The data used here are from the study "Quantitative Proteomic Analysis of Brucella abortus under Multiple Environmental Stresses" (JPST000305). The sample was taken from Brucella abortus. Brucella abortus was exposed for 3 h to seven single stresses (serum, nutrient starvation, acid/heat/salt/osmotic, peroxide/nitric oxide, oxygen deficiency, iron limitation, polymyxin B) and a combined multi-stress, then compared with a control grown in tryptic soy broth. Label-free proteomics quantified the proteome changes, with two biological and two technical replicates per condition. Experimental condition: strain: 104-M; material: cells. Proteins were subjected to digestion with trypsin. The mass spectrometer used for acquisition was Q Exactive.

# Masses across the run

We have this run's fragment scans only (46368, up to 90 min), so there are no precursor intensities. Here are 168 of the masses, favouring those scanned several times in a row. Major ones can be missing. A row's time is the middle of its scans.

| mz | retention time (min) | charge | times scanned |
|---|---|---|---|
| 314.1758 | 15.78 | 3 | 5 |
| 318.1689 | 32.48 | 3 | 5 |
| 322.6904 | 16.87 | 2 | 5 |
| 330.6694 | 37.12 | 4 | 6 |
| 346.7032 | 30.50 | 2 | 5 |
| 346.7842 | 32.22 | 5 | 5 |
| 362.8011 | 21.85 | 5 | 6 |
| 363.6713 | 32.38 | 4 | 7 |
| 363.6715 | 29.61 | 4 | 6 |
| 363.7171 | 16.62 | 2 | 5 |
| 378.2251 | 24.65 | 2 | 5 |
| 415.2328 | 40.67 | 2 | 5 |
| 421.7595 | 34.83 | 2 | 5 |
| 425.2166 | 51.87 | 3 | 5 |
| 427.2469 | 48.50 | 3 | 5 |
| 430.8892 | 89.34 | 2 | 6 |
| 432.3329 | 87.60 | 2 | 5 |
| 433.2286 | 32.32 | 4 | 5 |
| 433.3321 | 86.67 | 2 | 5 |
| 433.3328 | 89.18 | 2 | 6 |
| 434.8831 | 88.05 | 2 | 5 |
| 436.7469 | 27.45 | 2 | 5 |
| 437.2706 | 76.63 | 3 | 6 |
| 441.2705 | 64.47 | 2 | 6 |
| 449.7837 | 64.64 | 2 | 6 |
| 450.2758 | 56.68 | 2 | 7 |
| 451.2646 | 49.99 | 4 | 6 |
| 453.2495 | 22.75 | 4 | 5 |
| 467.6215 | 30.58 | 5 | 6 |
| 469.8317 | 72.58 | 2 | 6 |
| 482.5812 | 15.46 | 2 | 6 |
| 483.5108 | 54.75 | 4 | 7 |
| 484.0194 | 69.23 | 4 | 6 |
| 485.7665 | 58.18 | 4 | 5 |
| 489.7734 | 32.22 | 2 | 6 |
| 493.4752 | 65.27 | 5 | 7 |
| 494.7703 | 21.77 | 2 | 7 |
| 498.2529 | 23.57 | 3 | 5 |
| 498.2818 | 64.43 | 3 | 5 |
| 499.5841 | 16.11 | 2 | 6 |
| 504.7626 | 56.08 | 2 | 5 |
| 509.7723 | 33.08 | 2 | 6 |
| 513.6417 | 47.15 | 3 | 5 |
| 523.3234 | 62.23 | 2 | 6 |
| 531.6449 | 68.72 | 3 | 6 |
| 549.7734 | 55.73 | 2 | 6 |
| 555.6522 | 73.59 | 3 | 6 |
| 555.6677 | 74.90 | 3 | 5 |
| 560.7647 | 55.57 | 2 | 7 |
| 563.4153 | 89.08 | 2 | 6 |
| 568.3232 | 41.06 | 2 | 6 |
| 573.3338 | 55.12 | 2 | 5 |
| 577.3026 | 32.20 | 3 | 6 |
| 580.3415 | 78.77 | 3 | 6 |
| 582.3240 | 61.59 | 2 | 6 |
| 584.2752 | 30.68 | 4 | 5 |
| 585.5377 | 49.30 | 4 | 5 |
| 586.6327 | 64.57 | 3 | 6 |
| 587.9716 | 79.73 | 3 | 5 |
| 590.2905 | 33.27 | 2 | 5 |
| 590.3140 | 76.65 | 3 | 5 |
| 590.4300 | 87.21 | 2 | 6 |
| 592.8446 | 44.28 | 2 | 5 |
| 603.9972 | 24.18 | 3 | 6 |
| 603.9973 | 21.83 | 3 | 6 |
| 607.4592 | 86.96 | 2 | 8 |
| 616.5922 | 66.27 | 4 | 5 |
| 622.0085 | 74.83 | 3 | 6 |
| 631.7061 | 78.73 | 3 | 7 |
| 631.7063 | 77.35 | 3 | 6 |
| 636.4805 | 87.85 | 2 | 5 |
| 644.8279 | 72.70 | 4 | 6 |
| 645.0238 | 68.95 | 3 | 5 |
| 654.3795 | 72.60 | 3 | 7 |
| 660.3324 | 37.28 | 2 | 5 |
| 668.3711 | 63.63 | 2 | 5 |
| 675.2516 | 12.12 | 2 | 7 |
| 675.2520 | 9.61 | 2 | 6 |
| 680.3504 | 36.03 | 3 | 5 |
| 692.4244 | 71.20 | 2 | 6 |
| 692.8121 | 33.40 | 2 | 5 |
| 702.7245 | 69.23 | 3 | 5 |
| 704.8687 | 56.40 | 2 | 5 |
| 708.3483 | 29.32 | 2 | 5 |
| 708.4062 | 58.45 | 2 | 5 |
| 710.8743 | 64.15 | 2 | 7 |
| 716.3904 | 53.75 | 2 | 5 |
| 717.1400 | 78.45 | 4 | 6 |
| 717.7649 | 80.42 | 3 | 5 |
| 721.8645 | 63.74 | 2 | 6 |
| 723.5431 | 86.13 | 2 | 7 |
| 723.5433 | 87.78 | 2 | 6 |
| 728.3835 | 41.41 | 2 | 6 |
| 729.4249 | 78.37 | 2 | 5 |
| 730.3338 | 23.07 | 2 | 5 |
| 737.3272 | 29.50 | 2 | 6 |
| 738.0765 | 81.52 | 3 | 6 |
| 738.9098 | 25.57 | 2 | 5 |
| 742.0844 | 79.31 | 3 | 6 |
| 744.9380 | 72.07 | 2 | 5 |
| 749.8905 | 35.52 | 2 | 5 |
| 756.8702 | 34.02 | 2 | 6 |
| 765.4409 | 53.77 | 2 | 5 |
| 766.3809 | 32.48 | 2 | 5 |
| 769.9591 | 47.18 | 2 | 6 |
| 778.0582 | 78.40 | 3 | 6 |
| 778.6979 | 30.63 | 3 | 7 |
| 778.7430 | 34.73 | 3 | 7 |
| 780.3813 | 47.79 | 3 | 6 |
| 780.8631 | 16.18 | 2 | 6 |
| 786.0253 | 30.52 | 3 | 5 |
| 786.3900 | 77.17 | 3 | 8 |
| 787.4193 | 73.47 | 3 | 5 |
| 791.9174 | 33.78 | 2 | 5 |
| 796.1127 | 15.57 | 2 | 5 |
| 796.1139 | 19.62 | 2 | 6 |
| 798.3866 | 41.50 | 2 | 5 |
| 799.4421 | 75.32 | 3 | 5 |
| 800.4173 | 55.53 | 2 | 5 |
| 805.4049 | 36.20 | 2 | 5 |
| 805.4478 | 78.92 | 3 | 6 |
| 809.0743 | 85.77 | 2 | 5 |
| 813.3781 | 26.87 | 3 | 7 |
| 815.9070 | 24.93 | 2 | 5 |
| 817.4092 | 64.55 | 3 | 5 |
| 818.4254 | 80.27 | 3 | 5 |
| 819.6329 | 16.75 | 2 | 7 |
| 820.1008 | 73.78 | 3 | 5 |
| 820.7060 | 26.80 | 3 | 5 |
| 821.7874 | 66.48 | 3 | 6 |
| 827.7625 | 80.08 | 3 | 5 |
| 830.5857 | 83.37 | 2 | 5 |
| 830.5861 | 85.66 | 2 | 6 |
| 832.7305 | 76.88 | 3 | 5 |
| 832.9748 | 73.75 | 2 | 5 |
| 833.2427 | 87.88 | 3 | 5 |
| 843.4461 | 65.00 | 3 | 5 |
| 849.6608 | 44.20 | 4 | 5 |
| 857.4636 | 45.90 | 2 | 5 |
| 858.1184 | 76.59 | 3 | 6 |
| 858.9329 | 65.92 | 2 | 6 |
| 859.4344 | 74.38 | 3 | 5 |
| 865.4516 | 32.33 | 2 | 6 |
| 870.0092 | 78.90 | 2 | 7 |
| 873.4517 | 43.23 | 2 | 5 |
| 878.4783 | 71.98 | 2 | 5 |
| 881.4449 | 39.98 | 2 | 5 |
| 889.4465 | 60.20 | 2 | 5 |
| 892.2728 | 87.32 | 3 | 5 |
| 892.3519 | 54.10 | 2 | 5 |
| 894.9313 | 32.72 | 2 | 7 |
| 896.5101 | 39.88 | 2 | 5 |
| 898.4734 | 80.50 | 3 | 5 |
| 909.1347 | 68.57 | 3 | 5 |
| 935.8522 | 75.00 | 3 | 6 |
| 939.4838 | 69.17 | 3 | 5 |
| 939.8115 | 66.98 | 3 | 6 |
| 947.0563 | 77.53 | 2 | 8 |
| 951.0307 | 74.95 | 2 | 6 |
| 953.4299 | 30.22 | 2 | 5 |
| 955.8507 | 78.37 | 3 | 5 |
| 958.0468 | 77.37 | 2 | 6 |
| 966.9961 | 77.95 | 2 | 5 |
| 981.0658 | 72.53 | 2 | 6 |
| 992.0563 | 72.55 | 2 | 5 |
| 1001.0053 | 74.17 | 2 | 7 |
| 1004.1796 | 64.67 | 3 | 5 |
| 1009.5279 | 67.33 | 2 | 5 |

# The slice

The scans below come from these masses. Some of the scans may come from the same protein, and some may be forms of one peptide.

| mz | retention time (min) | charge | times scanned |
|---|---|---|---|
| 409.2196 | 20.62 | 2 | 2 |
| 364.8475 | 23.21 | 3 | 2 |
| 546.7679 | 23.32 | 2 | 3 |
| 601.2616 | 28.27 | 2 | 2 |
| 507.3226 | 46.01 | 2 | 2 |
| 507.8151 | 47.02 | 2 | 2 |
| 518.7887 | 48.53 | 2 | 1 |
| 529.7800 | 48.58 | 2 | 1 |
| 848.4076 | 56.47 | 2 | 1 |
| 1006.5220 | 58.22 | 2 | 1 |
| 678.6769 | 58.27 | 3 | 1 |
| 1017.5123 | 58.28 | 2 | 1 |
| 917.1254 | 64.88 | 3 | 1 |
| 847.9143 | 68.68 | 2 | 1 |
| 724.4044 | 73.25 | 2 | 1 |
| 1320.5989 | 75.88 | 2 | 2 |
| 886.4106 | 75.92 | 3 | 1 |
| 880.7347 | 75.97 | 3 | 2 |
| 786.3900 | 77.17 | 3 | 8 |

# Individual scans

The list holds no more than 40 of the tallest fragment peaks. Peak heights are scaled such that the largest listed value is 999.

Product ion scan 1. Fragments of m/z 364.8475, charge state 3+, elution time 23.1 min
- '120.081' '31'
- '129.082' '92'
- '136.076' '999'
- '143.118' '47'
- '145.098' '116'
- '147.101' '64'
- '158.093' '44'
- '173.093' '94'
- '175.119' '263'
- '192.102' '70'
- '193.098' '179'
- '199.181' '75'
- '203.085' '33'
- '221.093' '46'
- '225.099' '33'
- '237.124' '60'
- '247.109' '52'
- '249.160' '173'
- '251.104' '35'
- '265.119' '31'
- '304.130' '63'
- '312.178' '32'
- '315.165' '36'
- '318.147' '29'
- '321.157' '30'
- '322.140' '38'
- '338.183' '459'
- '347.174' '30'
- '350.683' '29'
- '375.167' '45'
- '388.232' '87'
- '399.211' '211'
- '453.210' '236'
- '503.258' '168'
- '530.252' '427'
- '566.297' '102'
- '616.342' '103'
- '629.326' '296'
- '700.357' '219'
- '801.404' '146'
ID: AGYTAVMSHR 0.99
From: Enolase (eno, Q57D07)
Fragment assignments: imm(Y) 136.076, internal-TA-CO 145.098, y(1)-NH3 158.093, internal-TA 173.093, y(1) 175.119, internal-GY-CO 193.098, internal-GY 221.093, internal-SH 225.099, internal-YT-CO 237.124, internal-YT-H2O 247.109, internal-YT 265.119, internal-GYT-H2O 304.130, y(2) 312.178, y(5)(2+) 315.165, internal-VMS 318.147, internal-GYT 322.140, y(6)(2+) 350.683, b(4)-H2O 375.167, y(3) 399.211, y(4) 530.252, y(5) 629.326, y(6) 700.357, y(7) 801.404

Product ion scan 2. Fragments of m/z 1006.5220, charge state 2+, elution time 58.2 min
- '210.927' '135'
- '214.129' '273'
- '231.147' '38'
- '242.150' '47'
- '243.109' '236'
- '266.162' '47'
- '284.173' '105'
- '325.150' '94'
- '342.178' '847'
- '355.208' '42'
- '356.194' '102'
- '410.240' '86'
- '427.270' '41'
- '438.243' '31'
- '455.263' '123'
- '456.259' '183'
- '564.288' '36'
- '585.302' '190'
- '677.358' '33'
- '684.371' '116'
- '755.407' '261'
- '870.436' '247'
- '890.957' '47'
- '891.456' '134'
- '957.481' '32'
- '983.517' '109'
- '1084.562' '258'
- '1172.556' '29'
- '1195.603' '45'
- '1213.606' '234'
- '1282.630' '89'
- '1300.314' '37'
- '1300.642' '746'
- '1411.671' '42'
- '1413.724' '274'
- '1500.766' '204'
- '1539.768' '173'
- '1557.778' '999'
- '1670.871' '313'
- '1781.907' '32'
ID: VNQIGSLSETLDAVETAHK 0.99
From: Enolase (eno, Q57D07)
Fragment assignments: internal-QI 242.150, internal-NQ 243.109, y(2)-H2O 266.162, y(2) 284.173, b(3)-NH3 325.150, b(3) 342.178, y(3) 355.208, internal-NQI 356.194, a(4) 427.270, b(4) 455.263, y(4) 456.259, y(5) 585.302, y(6) 684.371, y(7) 755.407, y(8) 870.436, y(17)-H2O(2+) 890.957, y(17)-NH3(2+) 891.456, y(9) 983.517, y(10) 1084.562, y(11)-H2O 1195.603, y(11) 1213.606, y(12)-H2O 1282.630, y(12) 1300.642, y(13) 1413.724, y(14) 1500.766, b(15)-NH3 1539.768, y(15) 1557.778, y(16) 1670.871, y(17)-NH3 1781.907

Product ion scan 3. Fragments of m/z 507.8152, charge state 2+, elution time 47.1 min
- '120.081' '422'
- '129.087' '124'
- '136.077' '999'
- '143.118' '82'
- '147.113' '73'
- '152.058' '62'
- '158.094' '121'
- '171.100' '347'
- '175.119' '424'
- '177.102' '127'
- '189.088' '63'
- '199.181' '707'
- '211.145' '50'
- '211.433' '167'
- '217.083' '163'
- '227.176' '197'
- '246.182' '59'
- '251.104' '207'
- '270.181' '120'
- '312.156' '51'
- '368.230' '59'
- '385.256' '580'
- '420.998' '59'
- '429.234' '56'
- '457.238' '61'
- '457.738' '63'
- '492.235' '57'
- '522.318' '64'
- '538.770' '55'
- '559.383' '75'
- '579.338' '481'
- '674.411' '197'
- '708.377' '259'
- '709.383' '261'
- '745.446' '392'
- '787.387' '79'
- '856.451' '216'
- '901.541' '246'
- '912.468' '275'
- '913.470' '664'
ID: LGVAN(deam)SILVK 0.90
From: Enolase (eno, Q57D07)
Fragment assignments: a(2) 143.118, y(1) 147.113, y(2) 246.182, b(3) 270.181, y(5) 559.383, y(6) 674.411, y(7) 745.446, y(9) 901.541

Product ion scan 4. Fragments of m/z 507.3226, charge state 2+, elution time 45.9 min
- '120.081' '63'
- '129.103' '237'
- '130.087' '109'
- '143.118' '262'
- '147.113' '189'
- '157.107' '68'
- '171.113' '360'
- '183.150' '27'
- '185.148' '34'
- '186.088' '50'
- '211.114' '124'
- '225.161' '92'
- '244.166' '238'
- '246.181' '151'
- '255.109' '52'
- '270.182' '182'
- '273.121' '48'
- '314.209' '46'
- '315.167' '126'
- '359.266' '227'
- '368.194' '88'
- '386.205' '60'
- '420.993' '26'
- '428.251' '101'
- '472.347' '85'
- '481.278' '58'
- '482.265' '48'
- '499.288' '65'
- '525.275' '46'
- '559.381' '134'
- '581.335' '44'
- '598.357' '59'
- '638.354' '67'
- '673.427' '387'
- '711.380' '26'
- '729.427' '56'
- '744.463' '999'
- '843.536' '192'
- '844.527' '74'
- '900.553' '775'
Against scan 3, this peptide measures about 0.99 Da lighter. Recurring here: scan 3's b(3), y(1), y(2) and y(5). Moved by the same mass: that scan's y(6) to 673.427, y(7) to 744.463, y(9) to 900.553.
ID: LGVANSILVK 0.99
From: Enolase (eno, Q57D07)
Fragment assignments: y(1)-H2O 129.103, y(1)-NH3 130.087, a(2) 143.118, y(1) 147.113, b(2) 171.113, internal-AN 186.088, y(2) 246.181, internal-ANS-H2O 255.109, b(3) 270.182, internal-ANS 273.121, internal-SIL 314.209, internal-NSI 315.167, y(3) 359.266, internal-ANSI 386.205, internal-NSIL 428.251, y(4) 472.347, y(5) 559.381, b(7)-NH3 638.354, y(6) 673.427, y(7) 744.463, y(8) 843.536, y(9) 900.553

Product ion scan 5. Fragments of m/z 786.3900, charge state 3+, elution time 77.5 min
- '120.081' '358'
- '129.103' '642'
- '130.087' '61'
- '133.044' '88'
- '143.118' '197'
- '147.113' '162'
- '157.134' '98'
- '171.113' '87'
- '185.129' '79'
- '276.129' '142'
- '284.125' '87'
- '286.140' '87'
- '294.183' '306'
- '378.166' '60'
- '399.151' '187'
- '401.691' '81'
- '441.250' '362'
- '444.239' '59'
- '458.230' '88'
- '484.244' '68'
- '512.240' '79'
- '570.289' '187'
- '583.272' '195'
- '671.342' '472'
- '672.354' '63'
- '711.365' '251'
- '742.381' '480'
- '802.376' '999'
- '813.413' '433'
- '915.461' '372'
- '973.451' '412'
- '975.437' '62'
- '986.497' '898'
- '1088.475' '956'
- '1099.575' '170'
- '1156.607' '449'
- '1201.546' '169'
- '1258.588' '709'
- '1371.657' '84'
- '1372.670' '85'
ID: AGFKPGEDIALGLDC(cam)AATEFFK 0.99
From: Enolase (eno, Q57D07)
Fragment assignments: imm(F) 120.081, y(1)-H2O 129.103, y(1)-NH3 130.087, imm(C(cam)) 133.044, internal-LG-CO 143.118, y(1) 147.113, internal-IA-CO 157.134, internal-LG 171.113, internal-IA 185.129, internal-PGE 284.125, internal-GLD 286.140, y(2) 294.183, internal-TEF 378.166, internal-PGED 399.151, b(8)(2+) 401.691, y(3) 441.250, b(9)(2+) 458.230, internal-PGEDI 512.240, y(4) 570.289, internal-PGEDIA 583.272, y(5) 671.342, y(6) 742.381, b(8) 802.376, y(7) 813.413, b(9) 915.461, y(8) 973.451, b(10) 986.497, y(9) 1088.475, b(11) 1099.575, b(12) 1156.607, y(10) 1201.546, y(11) 1258.588, y(12) 1371.657, y(12)+i 1372.670

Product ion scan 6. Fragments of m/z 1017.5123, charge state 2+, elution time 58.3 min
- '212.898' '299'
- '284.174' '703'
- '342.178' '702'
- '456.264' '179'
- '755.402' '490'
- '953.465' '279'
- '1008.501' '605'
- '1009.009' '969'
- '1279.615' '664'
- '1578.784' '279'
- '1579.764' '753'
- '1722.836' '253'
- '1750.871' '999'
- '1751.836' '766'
ID: VNQIGSLSETLDAVETAHK plus a sodium ion in place of a proton (+21.982 Da), site not determined 0.40
From: Enolase (eno, Q57D07), if the peptide is right
Fragment assignments: y(2) 284.174, b(3) 342.178, y(4) 456.264, y(7) 755.402, precursor-H2O(2+) 1008.501, precursor-NH3(2+) 1009.009, b(12) 1279.615, b(15) 1578.784, y(15) 1579.764, b(17) 1750.871

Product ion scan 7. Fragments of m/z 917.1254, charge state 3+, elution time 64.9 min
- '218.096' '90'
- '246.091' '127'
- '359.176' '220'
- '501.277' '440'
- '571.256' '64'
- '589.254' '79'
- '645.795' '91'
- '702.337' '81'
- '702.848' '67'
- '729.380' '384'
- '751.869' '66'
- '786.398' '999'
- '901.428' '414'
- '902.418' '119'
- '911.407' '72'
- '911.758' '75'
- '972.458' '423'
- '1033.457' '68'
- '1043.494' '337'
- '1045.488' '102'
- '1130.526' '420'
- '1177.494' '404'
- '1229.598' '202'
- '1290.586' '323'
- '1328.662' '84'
ID: unidentified

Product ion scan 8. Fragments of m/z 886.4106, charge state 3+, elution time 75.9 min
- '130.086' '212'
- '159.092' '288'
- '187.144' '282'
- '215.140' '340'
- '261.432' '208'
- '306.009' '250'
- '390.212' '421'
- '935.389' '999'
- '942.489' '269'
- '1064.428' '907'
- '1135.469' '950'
ID: LASDYPIVTIEDGM(ox)AEDDWEGWK as its M+1 isotope 0.60
From: Enolase (eno, Q57D07), if the peptide is right
Fragment assignments: y(1)-NH3 130.086, imm(W) 159.092, internal-TI-CO 187.144, internal-TI 215.140, y(3) 390.212, y(7) 935.389, b(9)-H2O 942.489, y(8) 1064.428, y(9) 1135.469

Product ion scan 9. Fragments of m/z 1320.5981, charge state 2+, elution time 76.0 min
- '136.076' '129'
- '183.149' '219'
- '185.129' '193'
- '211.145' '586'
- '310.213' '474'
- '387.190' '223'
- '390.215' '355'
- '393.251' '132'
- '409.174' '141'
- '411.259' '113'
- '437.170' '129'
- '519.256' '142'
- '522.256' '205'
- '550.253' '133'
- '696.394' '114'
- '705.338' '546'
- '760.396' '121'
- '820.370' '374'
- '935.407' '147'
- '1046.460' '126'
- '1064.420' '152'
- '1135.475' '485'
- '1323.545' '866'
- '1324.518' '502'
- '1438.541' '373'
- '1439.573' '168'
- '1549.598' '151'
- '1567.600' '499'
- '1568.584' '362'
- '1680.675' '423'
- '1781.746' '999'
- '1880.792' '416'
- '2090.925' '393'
ID: LASDYPIVTIEDGMAEDDWEGWK 0.99
From: Enolase (eno, Q57D07)
Fragment assignments: imm(Y) 136.076, internal-PI-CO 183.149, b(2) 185.129, internal-PI 211.145, internal-PIV 310.213, b(4) 387.190, y(3) 390.215, internal-PIVT 411.259, internal-ASDY 437.170, y(4) 519.256, a(5) 522.256, b(5) 550.253, y(5) 705.338, b(7) 760.396, y(6) 820.370, y(7) 935.407, y(8) 1064.420, y(9) 1135.475, y(11) 1323.545, y(12) 1438.541, y(13)-H2O 1549.598, y(13) 1567.600, y(14) 1680.675, y(15) 1781.746, y(16) 1880.792, y(18) 2090.925

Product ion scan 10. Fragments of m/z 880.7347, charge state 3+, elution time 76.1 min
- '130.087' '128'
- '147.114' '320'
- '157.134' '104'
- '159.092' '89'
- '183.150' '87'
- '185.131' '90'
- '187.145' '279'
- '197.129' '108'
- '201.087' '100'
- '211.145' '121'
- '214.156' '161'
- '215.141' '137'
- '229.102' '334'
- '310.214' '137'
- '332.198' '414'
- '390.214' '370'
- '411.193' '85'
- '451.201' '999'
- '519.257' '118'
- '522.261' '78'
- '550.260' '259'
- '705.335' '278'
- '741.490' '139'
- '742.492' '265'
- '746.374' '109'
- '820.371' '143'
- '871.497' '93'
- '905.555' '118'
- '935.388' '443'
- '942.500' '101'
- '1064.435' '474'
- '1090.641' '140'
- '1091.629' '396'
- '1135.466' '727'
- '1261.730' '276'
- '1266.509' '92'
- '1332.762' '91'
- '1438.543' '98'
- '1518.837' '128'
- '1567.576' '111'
Same neutral mass as scan 9, in a different charge state and at about the same time. Shared peaks include scan 9's y(4), y(5), y(6), y(7), y(8), y(9), y(12) and y(13).
ID: LASDYPIVTIEDGMAEDDWEGWK 0.99
From: Enolase (eno, Q57D07)
Fragment assignments: y(1)-NH3 130.087, y(1) 147.114, a(2) 157.134, imm(W) 159.092, internal-PI-CO 183.150, b(2) 185.131, internal-TI-CO 187.145, internal-TI-H2O 197.129, internal-AE 201.087, internal-PI 211.145, internal-TI 215.141, internal-PIV 310.214, y(3) 390.214, y(4) 519.257, b(5) 550.260, y(5) 705.335, y(6) 820.371, y(7) 935.388, b(9)-H2O 942.500, y(8) 1064.435, y(9) 1135.466, y(10) 1266.509, y(12) 1438.543, y(13) 1567.576

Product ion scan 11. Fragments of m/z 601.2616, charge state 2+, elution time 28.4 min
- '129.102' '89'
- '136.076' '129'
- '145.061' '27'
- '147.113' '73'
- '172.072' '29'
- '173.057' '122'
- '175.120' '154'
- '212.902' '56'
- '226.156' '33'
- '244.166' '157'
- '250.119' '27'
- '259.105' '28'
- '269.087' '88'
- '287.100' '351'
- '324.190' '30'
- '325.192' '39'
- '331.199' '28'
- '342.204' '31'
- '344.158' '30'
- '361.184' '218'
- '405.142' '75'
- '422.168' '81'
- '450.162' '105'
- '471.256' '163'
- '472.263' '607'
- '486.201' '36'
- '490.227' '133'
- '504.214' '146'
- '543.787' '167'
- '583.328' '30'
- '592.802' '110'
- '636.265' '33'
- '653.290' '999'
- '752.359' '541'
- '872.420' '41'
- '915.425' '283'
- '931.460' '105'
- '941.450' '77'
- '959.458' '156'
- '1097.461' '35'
ID: DGNYVYEGER 0.99
From: Enolase (eno, Q57D07)
Fragment assignments: imm(Y) 136.076, a(2) 145.061, internal-GN 172.072, b(2) 173.057, y(1) 175.120, a(3) 259.105, b(3)-H2O 269.087, b(3) 287.100, y(3)-NH3 344.158, y(3) 361.184, a(4) 422.168, b(4) 450.162, y(4) 490.227, y(5)-NH3 636.265, y(5) 653.290, y(6) 752.359, y(7) 915.425

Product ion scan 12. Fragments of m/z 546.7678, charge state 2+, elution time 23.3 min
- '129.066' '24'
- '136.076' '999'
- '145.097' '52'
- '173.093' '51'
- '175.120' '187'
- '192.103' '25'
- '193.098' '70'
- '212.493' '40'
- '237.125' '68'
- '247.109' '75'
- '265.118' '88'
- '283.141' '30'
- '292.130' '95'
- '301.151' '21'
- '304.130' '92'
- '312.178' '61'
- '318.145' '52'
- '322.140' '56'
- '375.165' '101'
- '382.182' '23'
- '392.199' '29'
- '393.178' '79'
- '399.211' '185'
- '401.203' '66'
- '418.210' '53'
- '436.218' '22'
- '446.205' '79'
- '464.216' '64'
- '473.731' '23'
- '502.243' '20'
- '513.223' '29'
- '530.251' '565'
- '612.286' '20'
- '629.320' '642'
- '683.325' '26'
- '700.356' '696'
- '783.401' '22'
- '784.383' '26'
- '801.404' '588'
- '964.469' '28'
Same neutral mass as scan 1, in a different charge state and at about the same time. Recurring here: scan 1's y(1), y(2), y(3), y(4), y(5), y(6) and y(7).
ID: AGYTAVMSHR 0.99
From: Enolase (eno, Q57D07)
Fragment assignments: b(2) 129.066, imm(Y) 136.076, internal-TA-CO 145.097, internal-TA 173.093, y(1) 175.120, internal-YT-CO 237.125, internal-YT-H2O 247.109, internal-YT 265.118, b(3) 292.130, internal-GYT-H2O 304.130, y(2) 312.178, internal-GYT 322.140, b(4)-H2O 375.165, y(3)-NH3 382.182, y(7)-H2O(2+) 392.199, b(4) 393.178, y(3) 399.211, y(7)(2+) 401.203, a(5) 436.218, b(5)-H2O 446.205, b(5) 464.216, y(8)-H2O(2+) 473.731, y(9)-H2O(2+) 502.243, y(4)-NH3 513.223, y(4) 530.251, y(5) 629.320, y(6)-NH3 683.325, y(6) 700.356, y(7)-H2O 783.401, y(7)-NH3 784.383, y(7) 801.404, y(8) 964.469

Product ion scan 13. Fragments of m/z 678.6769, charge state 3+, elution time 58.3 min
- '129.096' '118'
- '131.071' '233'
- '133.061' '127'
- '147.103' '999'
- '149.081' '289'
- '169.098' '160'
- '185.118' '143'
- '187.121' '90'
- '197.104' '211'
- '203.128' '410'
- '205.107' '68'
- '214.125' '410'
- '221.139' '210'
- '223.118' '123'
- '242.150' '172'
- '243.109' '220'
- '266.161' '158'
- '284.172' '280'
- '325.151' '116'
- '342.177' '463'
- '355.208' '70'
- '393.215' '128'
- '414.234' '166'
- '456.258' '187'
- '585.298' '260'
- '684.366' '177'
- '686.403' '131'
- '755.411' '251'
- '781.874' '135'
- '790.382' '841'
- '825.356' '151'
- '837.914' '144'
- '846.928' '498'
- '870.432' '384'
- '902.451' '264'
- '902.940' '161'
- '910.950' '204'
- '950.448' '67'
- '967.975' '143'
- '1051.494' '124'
Relative to scan 2, this peptide measures about 21.98 Da heavier. The peaks in common include scan 2's b(3), y(2), y(3), y(4), y(5), y(6), y(7) and y(8).
ID: VNQIGSLSETLDAVETAHK + a sodium ion in place of a proton (+21.982 Da) (site open) 0.90
From: Enolase (eno, Q57D07)
Fragment assignments: internal-QI 242.150, internal-NQ 243.109, y(2)-H2O 266.161, y(2) 284.172, b(3)-NH3 325.151, b(3) 342.177, y(3) 355.208, y(4) 456.258, y(5) 585.298, y(6) 684.366, y(7) 755.411, y(15)-NH3(2+) 781.874, y(15)(2+) 790.382, y(16)-H2O(2+) 837.914, y(16)(2+) 846.928, y(8) 870.432, y(17)-NH3(2+) 902.451, y(17)(2+) 910.950, b(9) 950.448, y(18)(2+) 967.975, b(10) 1051.494

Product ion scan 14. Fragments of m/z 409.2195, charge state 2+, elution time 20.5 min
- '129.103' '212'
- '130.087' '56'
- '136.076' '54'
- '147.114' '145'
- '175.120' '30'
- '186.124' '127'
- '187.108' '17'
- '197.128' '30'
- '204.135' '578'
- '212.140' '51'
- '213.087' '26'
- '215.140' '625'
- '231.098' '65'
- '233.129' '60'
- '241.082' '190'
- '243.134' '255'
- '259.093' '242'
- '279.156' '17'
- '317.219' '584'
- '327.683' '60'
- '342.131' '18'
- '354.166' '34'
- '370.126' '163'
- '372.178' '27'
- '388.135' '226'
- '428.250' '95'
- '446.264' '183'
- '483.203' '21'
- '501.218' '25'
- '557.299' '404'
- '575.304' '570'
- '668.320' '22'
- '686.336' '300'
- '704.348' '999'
ID: IEEELGK 0.99
From: Enolase (eno, Q57D07)
Fragment assignments: y(1)-H2O 129.103, y(1)-NH3 130.087, y(1) 147.114, y(2)-H2O 186.124, y(2)-NH3 187.108, y(2) 204.135, a(2) 215.140, internal-EE-CO 231.098, internal-EE-H2O 241.082, b(2) 243.134, internal-EE 259.093, y(3) 317.219, b(3)-H2O 354.166, internal-EEE-H2O 370.126, b(3) 372.178, internal-EEE 388.135, y(4)-H2O 428.250, y(4) 446.264, b(4) 501.218, y(5)-H2O 557.299, y(5) 575.304, y(6)-H2O 686.336, y(6) 704.348

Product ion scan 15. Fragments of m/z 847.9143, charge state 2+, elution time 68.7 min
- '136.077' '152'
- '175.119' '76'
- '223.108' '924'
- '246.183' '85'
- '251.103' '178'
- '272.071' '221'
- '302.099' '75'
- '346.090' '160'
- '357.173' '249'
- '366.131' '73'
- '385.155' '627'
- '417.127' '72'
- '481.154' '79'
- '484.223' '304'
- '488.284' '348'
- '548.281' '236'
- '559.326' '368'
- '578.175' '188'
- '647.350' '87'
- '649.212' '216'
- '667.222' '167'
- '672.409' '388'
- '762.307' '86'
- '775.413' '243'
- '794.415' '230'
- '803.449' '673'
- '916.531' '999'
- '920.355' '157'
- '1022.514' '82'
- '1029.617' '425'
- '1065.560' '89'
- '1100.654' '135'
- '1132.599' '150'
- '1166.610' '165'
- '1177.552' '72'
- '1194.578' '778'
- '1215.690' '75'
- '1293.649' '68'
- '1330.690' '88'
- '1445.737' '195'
ID: C(cam)QLVGDDLFVTNSAR 0.99
From: Enolase (eno, Q57D07)
Fragment assignments: y(1) 175.119, b(2)-NH3 272.071, b(3)-NH3 385.155, b(4)-NH3 484.223, y(5) 548.281, y(6) 647.350, y(7) 794.415, y(9) 1022.514, y(11)-NH3 1177.552, y(11) 1194.578, y(12) 1293.649
Probably co-isolated: SYDDDAILMLANQVK/2 at m/z 848.42, with y(2) 246.183, b(2) 251.103, b(3) 366.131, b(4) 481.154, y(4) 488.284, b(6) 667.222, y(6) 672.409, y(7) 803.449, y(8) 916.531, y(9) 1029.617, y(10) 1100.654, y(13) 1445.737

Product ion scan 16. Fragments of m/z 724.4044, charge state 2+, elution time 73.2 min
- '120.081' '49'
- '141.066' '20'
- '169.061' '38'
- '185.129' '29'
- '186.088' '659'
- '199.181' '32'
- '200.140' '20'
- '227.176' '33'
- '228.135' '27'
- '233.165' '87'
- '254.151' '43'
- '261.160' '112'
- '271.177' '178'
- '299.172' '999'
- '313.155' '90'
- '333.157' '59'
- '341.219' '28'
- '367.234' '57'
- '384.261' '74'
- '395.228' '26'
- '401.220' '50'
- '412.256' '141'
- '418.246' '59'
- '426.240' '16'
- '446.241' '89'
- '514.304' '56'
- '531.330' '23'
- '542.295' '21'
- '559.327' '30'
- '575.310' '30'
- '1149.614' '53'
ID: not identified

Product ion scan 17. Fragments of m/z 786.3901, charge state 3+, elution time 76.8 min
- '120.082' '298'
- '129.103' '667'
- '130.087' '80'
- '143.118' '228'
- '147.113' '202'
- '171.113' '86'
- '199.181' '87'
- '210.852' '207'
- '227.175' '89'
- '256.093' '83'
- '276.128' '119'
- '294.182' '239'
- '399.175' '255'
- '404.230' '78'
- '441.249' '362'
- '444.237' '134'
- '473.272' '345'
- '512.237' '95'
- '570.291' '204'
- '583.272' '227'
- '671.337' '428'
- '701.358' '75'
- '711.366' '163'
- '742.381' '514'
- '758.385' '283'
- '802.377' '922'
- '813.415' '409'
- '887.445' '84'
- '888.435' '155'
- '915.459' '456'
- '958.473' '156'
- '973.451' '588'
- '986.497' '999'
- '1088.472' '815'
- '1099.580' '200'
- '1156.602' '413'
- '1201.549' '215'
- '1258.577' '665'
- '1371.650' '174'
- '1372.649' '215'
The same precursor as scan 5. Shared peaks include scan 5's y(5), y(6), y(7), y(8), y(9), y(10), y(11) and y(12).
ID: AGFKPGEDIALGLDC(cam)AATEFFK 0.99
From: Enolase (eno, Q57D07)
Fragment assignments: imm(F) 120.082, y(1)-H2O 129.103, y(1)-NH3 130.087, internal-LG-CO 143.118, y(1) 147.113, internal-LG 171.113, y(2) 294.182, b(4) 404.230, y(3) 441.249, internal-PGEDI 512.237, y(4) 570.291, internal-PGEDIA 583.272, y(5) 671.337, y(6) 742.381, b(8) 802.377, y(7) 813.415, b(9) 915.459, y(8) 973.451, b(10) 986.497, y(9) 1088.472, b(11) 1099.580, b(12) 1156.602, y(10) 1201.549, y(11) 1258.577, y(12) 1371.650, y(12)+i 1372.649

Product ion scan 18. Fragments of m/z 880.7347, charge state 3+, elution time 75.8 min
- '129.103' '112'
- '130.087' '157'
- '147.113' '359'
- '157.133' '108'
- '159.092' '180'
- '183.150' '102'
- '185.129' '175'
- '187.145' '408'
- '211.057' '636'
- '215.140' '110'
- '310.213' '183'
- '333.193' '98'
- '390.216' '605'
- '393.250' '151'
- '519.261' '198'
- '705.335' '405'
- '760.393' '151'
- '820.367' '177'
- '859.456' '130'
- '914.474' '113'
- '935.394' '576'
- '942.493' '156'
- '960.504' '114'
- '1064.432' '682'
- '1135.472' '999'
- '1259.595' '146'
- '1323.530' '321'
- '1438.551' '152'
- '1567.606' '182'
The same precursor as scan 10 and at about the same time. Shared peaks include that scan's y(4), y(5), y(6), y(7), y(8), y(9), y(12) and y(13).
ID: LASDYPIVTIEDGMAEDDWEGWK 0.99
From: Enolase (eno, Q57D07)
Fragment assignments: y(1)-H2O 129.103, y(1)-NH3 130.087, y(1) 147.113, a(2) 157.133, imm(W) 159.092, b(2) 185.129, internal-TI-CO 187.145, internal-TI 215.140, internal-PIV 310.213, y(2) 333.193, y(3) 390.216, y(4) 519.261, y(5) 705.335, b(7) 760.393, y(6) 820.367, b(8) 859.456, y(7) 935.394, b(9)-H2O 942.493, b(9) 960.504, y(8) 1064.432, y(9) 1135.472, y(11) 1323.530, y(12) 1438.551, y(13) 1567.606

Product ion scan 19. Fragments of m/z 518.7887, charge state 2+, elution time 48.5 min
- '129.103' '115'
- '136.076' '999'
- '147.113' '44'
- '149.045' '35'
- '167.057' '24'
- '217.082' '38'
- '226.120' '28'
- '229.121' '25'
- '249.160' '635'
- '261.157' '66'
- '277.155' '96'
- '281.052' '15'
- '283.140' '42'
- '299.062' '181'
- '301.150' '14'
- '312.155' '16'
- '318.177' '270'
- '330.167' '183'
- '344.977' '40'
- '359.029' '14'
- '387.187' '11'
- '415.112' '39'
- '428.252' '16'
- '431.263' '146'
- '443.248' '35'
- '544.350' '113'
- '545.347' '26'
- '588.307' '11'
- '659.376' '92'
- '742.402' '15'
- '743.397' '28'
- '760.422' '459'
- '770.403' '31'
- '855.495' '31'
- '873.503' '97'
ID: YLTDLIGNK 0.99
From: Enolase (eno, Q57D07)
Fragment assignments: y(1)-H2O 129.103, imm(Y) 136.076, y(1) 147.113, internal-TD 217.082, internal-DL 229.121, a(2) 249.160, y(2) 261.157, b(2) 277.155, y(3)-NH3 301.150, internal-LTD-H2O 312.155, y(3) 318.177, internal-LTD 330.167, y(8)-H2O(2+) 428.252, y(4) 431.263, internal-LTDL 443.248, y(5) 544.350, b(5)-H2O 588.307, y(6) 659.376, y(7)-H2O 742.402, y(7)-NH3 743.397, y(7) 760.422, y(8)-H2O 855.495, y(8) 873.503

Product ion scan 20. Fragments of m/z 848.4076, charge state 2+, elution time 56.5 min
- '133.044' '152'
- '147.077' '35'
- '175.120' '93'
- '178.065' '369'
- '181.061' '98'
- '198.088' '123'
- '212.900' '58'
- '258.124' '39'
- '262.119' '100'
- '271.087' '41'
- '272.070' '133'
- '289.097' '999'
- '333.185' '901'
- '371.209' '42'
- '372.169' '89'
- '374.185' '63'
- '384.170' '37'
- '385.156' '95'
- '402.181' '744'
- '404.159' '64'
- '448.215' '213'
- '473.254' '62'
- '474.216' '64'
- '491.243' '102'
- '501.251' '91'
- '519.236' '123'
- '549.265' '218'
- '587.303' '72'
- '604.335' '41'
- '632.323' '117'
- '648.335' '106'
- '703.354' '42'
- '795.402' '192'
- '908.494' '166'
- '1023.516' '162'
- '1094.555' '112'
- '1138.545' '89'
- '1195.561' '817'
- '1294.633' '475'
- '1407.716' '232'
Relative to scan 15, this peptide measures about 0.99 Da heavier. Recurring here: scan 15's y(1). Shifted by that mass: scan 15's y(5) to 549.265, y(6) to 648.335, y(7) to 795.402, y(9) to 1023.516, y(11) to 1195.561.
ID: C(cam)QLVGDDLFVTN(deam)SAR 0.98
From: Enolase (eno, Q57D07)
Fragment assignments: a(1) 133.044, y(1) 175.120, b(2)-H2O 271.087, b(2)-NH3 272.070, b(2) 289.097, a(3) 374.185, b(3)-H2O 384.170, b(3)-NH3 385.156, b(3) 402.181, y(4) 448.215, a(4) 473.254, b(4) 501.251, y(5) 549.265, y(6) 648.335, y(7) 795.402, y(8) 908.494, y(9) 1023.516, y(10) 1138.545, y(11) 1195.561, y(12) 1294.633, y(13) 1407.716

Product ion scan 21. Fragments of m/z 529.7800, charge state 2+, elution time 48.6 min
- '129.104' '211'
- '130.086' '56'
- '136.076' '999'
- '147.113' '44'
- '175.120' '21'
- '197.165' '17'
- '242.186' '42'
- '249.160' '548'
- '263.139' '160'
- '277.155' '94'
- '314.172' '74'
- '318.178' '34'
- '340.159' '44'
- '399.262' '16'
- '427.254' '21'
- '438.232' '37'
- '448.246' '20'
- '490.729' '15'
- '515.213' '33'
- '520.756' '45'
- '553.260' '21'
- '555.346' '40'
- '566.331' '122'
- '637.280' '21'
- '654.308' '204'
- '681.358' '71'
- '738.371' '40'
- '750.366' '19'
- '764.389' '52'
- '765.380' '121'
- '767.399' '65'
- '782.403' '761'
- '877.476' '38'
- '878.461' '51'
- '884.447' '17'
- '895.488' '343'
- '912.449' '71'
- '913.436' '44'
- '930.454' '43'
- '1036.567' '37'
Relative to scan 19, this peptide measures about 21.98 Da heavier. Shared peaks include scan 19's b(2), y(1) and y(3). Moved by the same mass: scan 19's y(6) to 681.358, y(7) to 782.403, y(8) to 895.488.
ID: YLTDLIGNK with a sodium ion in place of a proton (+21.982 Da) (unlocalised) 0.90
From: Enolase (eno, Q57D07)
Fragment assignments: y(1)-H2O 129.104, y(1)-NH3 130.086, imm(Y) 136.076, y(1) 147.113, a(2) 249.160, b(2) 277.155, y(3) 318.178, y(8)(2+) 448.246, b(4) 515.213, y(6) 681.358, y(7)-H2O 764.389, y(7)-NH3 765.380, y(7) 782.403, y(8)-H2O 877.476, y(8)-NH3 878.461, a(8) 884.447, y(8) 895.488, b(8) 912.449

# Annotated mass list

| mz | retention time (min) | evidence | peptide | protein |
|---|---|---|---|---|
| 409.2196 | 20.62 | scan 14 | IEEELGK | eno |
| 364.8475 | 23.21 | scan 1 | AGYTAVMSHR | eno |
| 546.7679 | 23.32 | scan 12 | AGYTAVMSHR | eno |
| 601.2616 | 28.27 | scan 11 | DGNYVYEGER | eno |
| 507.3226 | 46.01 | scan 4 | LGVANSILVK | eno |
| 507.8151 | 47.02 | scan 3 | LGVAN(deam)SILVK | eno |
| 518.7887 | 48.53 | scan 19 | YLTDLIGNK | eno |
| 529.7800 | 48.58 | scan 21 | YLTDLIGNK and a sodium ion in place of a proton (+21.982 Da), position not fixed by the fragments | eno |
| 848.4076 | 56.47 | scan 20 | C(cam)QLVGDDLFVTN(deam)SAR | eno |
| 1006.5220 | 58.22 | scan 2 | VNQIGSLSETLDAVETAHK | eno |
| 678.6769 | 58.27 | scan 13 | VNQIGSLSETLDAVETAHK, carrying a sodium ion in place of a proton (+21.982 Da) at an undetermined site | eno |
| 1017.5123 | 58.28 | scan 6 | VNQIGSLSETLDAVETAHK with a sodium ion in place of a proton (+21.982 Da) (unlocalised) (only a guess) | eno, if the peptide is right |
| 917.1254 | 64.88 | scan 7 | unknown | - |
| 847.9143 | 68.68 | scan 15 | C(cam)QLVGDDLFVTNSAR | eno |
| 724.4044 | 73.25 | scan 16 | unknown | - |
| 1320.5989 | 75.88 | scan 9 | LASDYPIVTIEDGMAEDDWEGWK | eno |
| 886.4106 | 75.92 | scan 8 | LASDYPIVTIEDGM(ox)AEDDWEGWK as its M+1 isotope (uncertain) | eno, if the peptide is right |
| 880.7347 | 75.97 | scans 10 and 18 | LASDYPIVTIEDGMAEDDWEGWK | eno |
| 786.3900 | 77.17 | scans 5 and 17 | AGFKPGEDIALGLDC(cam)AATEFFK | eno |

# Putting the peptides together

- Scans 1, 2, 3, 4, 5, 9, 10, 11, 12, 13, 14, 15, 17, 18, 19, 20 and 21: 9 peptides of Enolase (eno, Q57D07). These scans cover residues 228-259, 274-320, 327-365 and 406-412 of its 425 residues. Scans 6 and 8 may belong here too.